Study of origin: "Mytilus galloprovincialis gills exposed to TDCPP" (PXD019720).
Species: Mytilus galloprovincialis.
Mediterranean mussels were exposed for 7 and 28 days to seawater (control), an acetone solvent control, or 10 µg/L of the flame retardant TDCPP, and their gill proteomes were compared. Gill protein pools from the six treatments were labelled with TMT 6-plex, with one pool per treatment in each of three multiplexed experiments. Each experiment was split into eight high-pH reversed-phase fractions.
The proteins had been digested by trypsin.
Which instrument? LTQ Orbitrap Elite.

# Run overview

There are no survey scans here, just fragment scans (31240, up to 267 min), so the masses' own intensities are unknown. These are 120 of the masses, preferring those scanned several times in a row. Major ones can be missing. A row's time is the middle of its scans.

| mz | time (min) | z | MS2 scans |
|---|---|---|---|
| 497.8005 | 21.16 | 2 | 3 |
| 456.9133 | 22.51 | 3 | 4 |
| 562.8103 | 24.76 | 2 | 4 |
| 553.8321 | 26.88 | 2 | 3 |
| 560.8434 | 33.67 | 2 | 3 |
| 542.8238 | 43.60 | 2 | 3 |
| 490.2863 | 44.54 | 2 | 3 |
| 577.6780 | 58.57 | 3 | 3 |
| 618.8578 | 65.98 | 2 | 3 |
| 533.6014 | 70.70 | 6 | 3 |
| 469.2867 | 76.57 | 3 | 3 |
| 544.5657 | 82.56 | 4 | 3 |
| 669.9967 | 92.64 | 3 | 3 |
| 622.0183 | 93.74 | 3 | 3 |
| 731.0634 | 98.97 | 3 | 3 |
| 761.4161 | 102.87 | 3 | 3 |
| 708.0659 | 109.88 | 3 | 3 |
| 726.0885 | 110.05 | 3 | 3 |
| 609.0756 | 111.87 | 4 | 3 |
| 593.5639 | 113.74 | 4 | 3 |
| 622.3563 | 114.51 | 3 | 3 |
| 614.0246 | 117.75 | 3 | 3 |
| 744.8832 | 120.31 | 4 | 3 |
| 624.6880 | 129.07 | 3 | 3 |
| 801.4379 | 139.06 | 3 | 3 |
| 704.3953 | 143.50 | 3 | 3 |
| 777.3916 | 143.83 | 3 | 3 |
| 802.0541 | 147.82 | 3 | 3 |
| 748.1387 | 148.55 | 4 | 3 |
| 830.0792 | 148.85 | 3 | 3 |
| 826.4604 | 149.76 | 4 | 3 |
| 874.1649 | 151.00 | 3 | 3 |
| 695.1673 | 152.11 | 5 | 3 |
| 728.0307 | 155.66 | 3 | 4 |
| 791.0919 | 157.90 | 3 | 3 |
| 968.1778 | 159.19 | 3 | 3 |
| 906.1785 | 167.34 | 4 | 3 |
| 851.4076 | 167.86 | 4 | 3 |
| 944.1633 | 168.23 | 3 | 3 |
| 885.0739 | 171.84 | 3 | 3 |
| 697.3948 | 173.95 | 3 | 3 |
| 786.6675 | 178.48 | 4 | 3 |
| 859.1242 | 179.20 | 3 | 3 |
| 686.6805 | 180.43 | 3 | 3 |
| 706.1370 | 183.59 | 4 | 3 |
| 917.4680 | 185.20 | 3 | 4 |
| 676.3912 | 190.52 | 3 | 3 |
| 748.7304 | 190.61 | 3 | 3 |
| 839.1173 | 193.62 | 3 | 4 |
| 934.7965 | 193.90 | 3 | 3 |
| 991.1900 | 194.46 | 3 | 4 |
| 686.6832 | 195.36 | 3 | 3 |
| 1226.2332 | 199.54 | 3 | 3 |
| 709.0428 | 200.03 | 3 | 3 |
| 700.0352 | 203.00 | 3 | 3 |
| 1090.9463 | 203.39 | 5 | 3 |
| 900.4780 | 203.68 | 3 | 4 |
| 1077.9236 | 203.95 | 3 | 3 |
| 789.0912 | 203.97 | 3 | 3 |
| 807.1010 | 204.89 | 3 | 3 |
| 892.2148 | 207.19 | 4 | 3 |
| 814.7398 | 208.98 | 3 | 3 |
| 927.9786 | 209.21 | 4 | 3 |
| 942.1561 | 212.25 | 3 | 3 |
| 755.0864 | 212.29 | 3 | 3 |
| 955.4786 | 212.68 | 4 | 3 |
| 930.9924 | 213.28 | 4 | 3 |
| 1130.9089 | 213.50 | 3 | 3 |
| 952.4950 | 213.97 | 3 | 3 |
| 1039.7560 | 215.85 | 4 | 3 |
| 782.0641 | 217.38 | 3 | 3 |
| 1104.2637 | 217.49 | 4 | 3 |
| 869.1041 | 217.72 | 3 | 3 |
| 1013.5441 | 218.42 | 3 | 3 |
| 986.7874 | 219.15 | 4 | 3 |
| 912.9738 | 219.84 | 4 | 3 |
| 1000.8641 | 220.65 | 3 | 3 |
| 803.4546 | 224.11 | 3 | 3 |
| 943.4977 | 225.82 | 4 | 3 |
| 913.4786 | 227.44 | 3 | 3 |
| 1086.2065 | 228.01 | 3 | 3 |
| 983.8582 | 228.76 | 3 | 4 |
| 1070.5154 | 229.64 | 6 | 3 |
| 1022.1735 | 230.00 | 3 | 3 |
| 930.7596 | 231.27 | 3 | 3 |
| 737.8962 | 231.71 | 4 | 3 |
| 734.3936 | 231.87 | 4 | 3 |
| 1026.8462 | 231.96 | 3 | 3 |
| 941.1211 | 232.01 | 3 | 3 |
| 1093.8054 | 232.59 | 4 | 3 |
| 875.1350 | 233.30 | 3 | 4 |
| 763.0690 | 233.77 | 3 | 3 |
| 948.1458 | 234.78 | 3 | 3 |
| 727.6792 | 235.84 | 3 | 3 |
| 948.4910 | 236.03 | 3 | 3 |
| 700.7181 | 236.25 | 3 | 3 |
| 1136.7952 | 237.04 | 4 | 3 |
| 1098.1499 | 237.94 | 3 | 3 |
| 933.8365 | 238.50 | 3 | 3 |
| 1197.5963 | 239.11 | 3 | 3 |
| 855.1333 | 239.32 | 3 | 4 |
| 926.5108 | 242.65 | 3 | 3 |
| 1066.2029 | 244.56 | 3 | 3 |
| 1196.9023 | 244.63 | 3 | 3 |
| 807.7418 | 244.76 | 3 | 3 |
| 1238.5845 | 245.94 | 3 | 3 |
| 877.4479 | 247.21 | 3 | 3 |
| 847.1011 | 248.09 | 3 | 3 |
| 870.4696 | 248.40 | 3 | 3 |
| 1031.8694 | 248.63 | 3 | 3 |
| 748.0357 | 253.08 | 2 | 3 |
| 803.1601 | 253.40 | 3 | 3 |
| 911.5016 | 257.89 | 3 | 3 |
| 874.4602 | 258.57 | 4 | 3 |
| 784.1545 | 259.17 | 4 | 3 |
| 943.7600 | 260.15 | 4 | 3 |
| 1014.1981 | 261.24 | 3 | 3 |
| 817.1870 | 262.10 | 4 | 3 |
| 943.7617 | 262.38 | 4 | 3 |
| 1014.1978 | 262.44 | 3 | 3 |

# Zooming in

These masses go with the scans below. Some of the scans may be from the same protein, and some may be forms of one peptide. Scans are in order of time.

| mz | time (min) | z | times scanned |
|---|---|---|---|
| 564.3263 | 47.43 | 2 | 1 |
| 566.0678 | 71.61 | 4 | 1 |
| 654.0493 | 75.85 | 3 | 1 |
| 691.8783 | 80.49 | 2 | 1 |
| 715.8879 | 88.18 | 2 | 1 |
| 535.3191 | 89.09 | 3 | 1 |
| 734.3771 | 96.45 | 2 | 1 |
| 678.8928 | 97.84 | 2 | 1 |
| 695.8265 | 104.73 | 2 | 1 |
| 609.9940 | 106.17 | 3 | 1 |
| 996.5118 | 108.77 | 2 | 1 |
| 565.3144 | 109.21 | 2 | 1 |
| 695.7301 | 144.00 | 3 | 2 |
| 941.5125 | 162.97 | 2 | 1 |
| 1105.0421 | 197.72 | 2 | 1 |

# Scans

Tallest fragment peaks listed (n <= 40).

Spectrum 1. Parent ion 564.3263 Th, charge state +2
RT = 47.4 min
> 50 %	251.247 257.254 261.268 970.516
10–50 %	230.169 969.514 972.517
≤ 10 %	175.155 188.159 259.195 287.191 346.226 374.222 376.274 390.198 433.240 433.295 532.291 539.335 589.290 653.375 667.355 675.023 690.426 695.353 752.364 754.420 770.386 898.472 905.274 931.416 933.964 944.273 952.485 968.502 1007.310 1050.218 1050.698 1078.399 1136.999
Explained peaks:
376.27,y1
433.30,y2
653.38,y4
754.42,y5
287.19,b1
374.22,b2
532.29,b4
695.35,b5
259.20,a1
346.23,a2
667.36,a5
230.17,cleaved tag
Match: [TMT6plex]-GSTGYGK[TMT6plex]
Estimated confidence: 0.90

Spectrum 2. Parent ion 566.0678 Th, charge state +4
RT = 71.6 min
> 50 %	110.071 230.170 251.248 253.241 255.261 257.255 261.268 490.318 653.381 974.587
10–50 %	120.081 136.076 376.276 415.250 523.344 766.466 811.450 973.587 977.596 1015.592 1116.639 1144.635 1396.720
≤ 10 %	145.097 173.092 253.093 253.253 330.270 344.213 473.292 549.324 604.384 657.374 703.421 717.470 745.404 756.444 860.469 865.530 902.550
Explained peaks:
376.28,y1
490.32,y2
653.38,y3
766.47,y4
865.53,y5
344.21,b1
415.25,b2
1015.59,b5
1144.64,b6
1396.72,b8
473.29,y2-NH3
1116.64,a6
110.07,immonium H
136.08,immonium Y
230.17,cleaved tag
Match: [TMT6plex]-NAQK[TMT6plex]DEHDVLYNK[TMT6plex]
Estimated confidence: 0.99

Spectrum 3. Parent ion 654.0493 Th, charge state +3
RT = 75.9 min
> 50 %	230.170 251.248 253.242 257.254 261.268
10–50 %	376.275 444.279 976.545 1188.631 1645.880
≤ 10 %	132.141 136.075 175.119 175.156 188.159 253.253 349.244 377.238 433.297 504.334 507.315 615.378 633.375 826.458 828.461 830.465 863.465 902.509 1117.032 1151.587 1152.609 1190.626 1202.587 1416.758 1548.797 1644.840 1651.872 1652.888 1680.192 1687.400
Explained peaks:
376.28,y1
504.33,y2
633.38,y3
863.47,y5
976.55,y6
1188.63,y8
230.17,cleaved tag
Match: [TMT6plex]-GGAK[TMT6plex]PDLTEEQK[TMT6plex]
Estimated confidence: 0.90

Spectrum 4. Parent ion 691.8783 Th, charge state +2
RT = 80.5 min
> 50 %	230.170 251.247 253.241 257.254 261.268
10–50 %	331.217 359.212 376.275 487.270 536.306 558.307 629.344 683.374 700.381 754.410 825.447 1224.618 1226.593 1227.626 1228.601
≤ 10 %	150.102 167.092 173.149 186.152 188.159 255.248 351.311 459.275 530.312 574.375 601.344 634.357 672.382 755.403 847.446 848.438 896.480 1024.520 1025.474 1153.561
Explained peaks:
376.28,y1
536.31,y2
683.37,y3
754.41,y4
825.45,y5
896.48,y6
359.21,b1
487.27,b2
558.31,b3
629.34,b4
700.38,b5
847.45,b6
331.22,a1
459.28,a2
530.31,a3
672.38,a5
230.17,cleaved tag
Match: [TMT6plex]-EQAAAFC[Carbamidomethyl]K[TMT6plex]
Estimated confidence: 0.99

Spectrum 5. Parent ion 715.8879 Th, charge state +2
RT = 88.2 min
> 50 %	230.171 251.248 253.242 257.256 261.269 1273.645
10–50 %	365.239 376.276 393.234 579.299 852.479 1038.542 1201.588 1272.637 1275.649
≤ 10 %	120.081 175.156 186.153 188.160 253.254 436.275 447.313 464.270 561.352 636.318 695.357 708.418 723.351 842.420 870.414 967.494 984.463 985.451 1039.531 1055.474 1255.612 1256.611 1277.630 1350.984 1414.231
Explained peaks:
376.28,y1
447.31,y2
561.35,y3
708.42,y4
852.48,y6
1038.54,y8
393.23,b1
464.27,b2
579.30,b3
636.32,b4
723.35,b5
870.41,b6
984.46,b7
365.24,a1
436.28,a2
695.36,a5
842.42,a6
120.08,immonium F
230.17,cleaved tag
Match: [TMT6plex]-YADGSFNAK[TMT6plex]
Estimated confidence: 0.99

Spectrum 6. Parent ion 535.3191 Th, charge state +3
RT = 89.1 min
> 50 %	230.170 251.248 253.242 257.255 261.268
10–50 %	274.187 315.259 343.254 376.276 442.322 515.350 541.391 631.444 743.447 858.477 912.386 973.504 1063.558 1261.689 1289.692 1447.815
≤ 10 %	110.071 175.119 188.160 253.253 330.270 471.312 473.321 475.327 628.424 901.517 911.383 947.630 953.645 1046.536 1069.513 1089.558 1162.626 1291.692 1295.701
Explained peaks:
376.28,y1
631.44,y3
1063.56,y7
1162.63,y8
1261.69,y9
343.25,b1
442.32,b2
541.39,b3
628.42,b4
743.45,b5
858.48,b6
973.50,b7
515.35,y2-NH3
1046.54,y7-NH3
315.26,a1
230.17,cleaved tag
Match: [TMT6plex]-LVVSDDDVRK[TMT6plex]
Estimated confidence: 0.99

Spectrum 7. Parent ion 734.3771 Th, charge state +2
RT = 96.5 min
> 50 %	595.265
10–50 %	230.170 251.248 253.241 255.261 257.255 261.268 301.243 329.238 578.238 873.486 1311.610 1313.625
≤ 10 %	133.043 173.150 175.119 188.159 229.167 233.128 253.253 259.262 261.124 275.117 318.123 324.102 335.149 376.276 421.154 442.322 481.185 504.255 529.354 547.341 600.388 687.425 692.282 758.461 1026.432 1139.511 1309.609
Explained peaks:
175.12,y1
335.15,y2
595.27,y4
1026.43,y9
1139.51,y10
329.24,b1
442.32,b2
529.35,b3
600.39,b4
687.43,b5
758.46,b6
873.49,b7
318.12,y2-NH3
481.19,y3-NH3
578.24,y4-NH3
692.28,y5-H2O
301.24,a1
233.13,internal-PY-CO
261.12,internal-PY
324.10,internal-YC[Carbamidomethyl]
421.15,internal-PYC[Carbamidomethyl]
133.04,immonium C(cam)
230.17,cleaved tag
Match: [TMT6plex]-VLSASADPYC[Carbamidomethyl]R
Estimated confidence: 0.99

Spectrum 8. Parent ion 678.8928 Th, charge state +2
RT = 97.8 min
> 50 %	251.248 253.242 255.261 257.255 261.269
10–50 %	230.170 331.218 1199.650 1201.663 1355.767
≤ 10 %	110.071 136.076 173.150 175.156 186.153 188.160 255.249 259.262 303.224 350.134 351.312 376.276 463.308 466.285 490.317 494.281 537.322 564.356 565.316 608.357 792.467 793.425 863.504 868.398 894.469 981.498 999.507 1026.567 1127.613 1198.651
Explained peaks:
376.28,y1
463.31,y2
564.36,y3
792.47,y5
863.50,y6
1026.57,y7
331.22,b1
494.28,b2
565.32,b3
793.43,b5
894.47,b6
303.22,a1
466.29,a2
537.32,a3
136.08,immonium Y
230.17,cleaved tag
Match: [TMT6plex]-TYADLTSK[TMT6plex]
Estimated confidence: 0.99

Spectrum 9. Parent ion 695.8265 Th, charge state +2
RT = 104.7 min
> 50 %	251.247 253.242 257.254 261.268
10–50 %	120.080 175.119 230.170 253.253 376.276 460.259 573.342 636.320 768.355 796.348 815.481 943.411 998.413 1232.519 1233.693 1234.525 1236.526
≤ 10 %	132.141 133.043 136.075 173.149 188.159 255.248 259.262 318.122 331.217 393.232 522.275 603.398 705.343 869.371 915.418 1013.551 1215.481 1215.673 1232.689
Explained peaks:
175.12,y1
869.37,y6
998.41,y7
393.23,b1
522.28,b2
636.32,b3
796.35,b4
943.41,b5
318.12,y2-NH3
768.36,a4
915.42,a5
120.08,immonium F
133.04,immonium C(cam)
136.08,immonium Y
230.17,cleaved tag
Match: [TMT6plex]-YENC[Carbamidomethyl]FLC[Carbamidomethyl]R
Estimated confidence: 0.99

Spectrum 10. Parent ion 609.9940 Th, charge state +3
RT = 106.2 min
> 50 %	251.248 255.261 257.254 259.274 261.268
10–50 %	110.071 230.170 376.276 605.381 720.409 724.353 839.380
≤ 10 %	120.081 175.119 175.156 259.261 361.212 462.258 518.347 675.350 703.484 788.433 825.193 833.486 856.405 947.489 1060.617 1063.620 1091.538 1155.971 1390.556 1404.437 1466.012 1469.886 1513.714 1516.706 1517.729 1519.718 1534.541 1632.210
Explained peaks:
376.28,y1
518.35,y3
605.38,y4
720.41,y5
833.49,y6
361.21,b1
462.26,b2
724.35,b4
839.38,b5
675.35,y10-NH3 2+
1091.54,b7-NH3
120.08,immonium F
230.17,cleaved tag
Match: [TMT6plex]-MTFDDRIDSAAK[TMT6plex]
Estimated confidence: 0.99

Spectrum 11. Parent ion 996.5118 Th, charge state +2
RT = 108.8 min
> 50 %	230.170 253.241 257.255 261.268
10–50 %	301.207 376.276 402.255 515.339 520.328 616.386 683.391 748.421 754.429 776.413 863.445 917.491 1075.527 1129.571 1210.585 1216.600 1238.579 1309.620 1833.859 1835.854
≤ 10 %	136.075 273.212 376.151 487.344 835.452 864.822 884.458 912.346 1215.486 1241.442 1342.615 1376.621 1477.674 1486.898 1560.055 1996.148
Explained peaks:
376.28,y1
520.33,y3
683.39,y4
754.43,y5
917.49,y6
1129.57,y8
1216.60,y9
1376.62,y10
1477.67,y11
301.21,b1
402.26,b2
515.34,b3
616.39,b4
776.41,b5
863.45,b6
1075.53,b8
1238.58,b9
1309.62,b10
273.21,a1
487.34,a3
748.42,a5
835.45,a6
376.15,internal-PDY
136.08,immonium Y
230.17,cleaved tag
Match: [TMT6plex]-ATLTC[Carbamidomethyl]SPDYAYGSK[TMT6plex]
Estimated confidence: 0.99

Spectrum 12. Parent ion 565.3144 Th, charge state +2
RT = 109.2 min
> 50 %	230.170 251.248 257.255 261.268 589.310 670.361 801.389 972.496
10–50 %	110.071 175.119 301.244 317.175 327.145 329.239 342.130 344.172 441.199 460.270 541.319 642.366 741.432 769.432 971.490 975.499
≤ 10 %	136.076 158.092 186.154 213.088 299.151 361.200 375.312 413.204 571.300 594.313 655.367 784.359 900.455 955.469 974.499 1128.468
Explained peaks:
175.12,y1
361.20,y2
460.27,y3
589.31,y4
801.39,y6
329.24,b1
541.32,b3
670.36,b4
769.43,b5
158.09,y1-NH3
344.17,y2-NH3
571.30,y4-H2O
784.36,y6-NH3
301.24,a1
642.37,a4
741.43,a5
342.13,internal-PDE
441.20,internal-PDEV
230.17,cleaved tag
Match: [TMT6plex]-VPDEVWR
Estimated confidence: 0.99

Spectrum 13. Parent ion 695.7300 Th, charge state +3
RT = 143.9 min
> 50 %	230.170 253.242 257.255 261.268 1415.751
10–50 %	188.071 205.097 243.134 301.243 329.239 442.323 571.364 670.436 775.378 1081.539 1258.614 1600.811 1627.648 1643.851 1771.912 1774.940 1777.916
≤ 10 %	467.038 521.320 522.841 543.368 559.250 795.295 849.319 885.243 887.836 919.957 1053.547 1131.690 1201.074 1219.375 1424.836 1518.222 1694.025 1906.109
Explained peaks:
205.10,y1
775.38,y6
1415.75,y10
1643.85,y12
329.24,b1
442.32,b2
571.36,b3
670.44,b4
301.24,a1
543.37,a3
230.17,cleaved tag
Match: [TMT6plex]-VIEVPAK[TMT6plex]DRDGELW
Estimated confidence: 0.90

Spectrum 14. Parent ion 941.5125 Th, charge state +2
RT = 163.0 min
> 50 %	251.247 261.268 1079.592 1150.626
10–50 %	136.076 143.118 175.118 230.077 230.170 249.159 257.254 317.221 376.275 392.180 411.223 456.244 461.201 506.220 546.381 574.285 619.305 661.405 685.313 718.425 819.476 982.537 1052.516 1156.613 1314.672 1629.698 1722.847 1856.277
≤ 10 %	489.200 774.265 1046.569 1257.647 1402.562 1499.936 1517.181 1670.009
Explained peaks:
376.28,y1
546.38,y3
661.41,y4
718.43,y5
819.48,y6
982.54,y7
1079.59,y8
1150.63,y9
392.18,b3
506.22,b4
619.31,b5
489.20,b4-NH3
249.16,a2
230.08,internal-DN
456.24,internal-LDNL
136.08,immonium Y
230.17,cleaved tag
Match: YLDNLIAPYTGDGIK[TMT6plex]
Estimated confidence: 0.99

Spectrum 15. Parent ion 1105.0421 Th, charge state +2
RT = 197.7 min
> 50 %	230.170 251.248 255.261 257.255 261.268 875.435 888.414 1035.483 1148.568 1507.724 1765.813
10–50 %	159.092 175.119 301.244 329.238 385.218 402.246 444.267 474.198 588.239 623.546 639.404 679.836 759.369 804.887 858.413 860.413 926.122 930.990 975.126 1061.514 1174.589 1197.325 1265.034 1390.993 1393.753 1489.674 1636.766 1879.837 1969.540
Explained peaks:
175.12,y1
402.25,y3
875.44,y8
1061.51,y9
1174.59,y10
1507.72,y13
1636.77,y14
1765.81,y15
329.24,b1
444.27,b2
759.37,b5
888.41,b6
1035.48,b7
1148.57,b8
385.22,y3-NH3
858.41,y8-NH3
301.24,a1
860.41,a6
474.20,internal-PGFGD
588.24,internal-PGFGDN
159.09,immonium W
230.17,cleaved tag
Match: [TMT6plex]-VDEEGEFLWPGFGDNIR
Estimated confidence: 0.99

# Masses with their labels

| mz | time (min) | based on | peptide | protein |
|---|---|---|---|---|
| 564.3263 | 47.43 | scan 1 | [TMT6plex]-GSTGYGK[TMT6plex] | Peptidase S9 prolyl oligopeptidase catalytic domain-containing protein (A0A8B6CXK1) |
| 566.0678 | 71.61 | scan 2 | [TMT6plex]-NAQK[TMT6plex]DEHDVLYNK[TMT6plex] | Uncharacterized protein (A0A8B6CAV2) |
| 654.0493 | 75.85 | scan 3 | [TMT6plex]-GGAK[TMT6plex]PDLTEEQK[TMT6plex] | Centrin-1 (A0A8B6BX68) |
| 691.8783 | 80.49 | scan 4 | [TMT6plex]-EQAAAFC[Carbamidomethyl]K[TMT6plex] | Selenide, water dikinase (A0A8B6EP28) |
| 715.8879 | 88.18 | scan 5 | [TMT6plex]-YADGSFNAK[TMT6plex] | Peptidase S9 prolyl oligopeptidase catalytic domain-containing protein (A0A8B6CXK1) |
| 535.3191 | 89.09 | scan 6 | [TMT6plex]-LVVSDDDVRK[TMT6plex] | Selenide, water dikinase (A0A8B6EP28) |
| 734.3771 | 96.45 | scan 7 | [TMT6plex]-VLSASADPYC[Carbamidomethyl]R | Ciliary microtubule inner protein 2C (A0A8B6CXZ8) |
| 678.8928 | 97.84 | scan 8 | [TMT6plex]-TYADLTSK[TMT6plex] | Uncharacterized protein (A0A8B6CAV2) |
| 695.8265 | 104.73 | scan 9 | [TMT6plex]-YENC[Carbamidomethyl]FLC[Carbamidomethyl]R | phosphoenolpyruvate carboxykinase (GTP) (A0A8B6CG53) |
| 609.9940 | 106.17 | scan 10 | [TMT6plex]-MTFDDRIDSAAK[TMT6plex] | WD repeat-containing protein 63 (A0A8B6FPZ4) |
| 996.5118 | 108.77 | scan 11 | [TMT6plex]-ATLTC[Carbamidomethyl]SPDYAYGSK[TMT6plex] | peptidylprolyl isomerase (A0A8B6FDL4) |
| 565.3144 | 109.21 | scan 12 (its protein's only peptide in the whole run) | [TMT6plex]-VPDEVWR | Disease resistance R13L4/SHOC-2-like LRR domain-containing protein (A0A8B6CF87) (rests on one peptide) |
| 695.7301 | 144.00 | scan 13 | [TMT6plex]-VIEVPAK[TMT6plex]DRDGELW | Selenide, water dikinase (A0A8B6EP28) |
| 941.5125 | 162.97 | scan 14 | YLDNLIAPYTGDGIK[TMT6plex] | Peptidase S9 prolyl oligopeptidase catalytic domain-containing protein (A0A8B6CXK1) |
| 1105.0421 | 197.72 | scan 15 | [TMT6plex]-VDEEGEFLWPGFGDNIR | phosphoenolpyruvate carboxykinase (GTP) (A0A8B6CG53) |

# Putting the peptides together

- Scans 1, 5 and 14: 3 peptides of Peptidase S9 prolyl oligopeptidase catalytic domain-containing protein (MGAL_10B015436, A0A8B6CXK1). These scans cover residues 159-167, 485-491 and 575-589 of its 687 residues.
- Scans 2 and 8: 2 peptides of Uncharacterized protein (MGAL_10B041703, A0A8B6CAV2). These scans cover residues 103-123 of its 250 residues.
- Scans 4, 6 and 13: 3 peptides of Selenide, water dikinase (MGAL_10B046055, A0A8B6EP28). These scans cover residues 169-178, 274-281 and 312-325 of its 325 residues.
- Scans 9 and 15: 2 peptides of phosphoenolpyruvate carboxykinase (GTP) (MGAL_10B018446, A0A8B6CG53). These scans cover residues 93-100 and 541-557 of its 646 residues.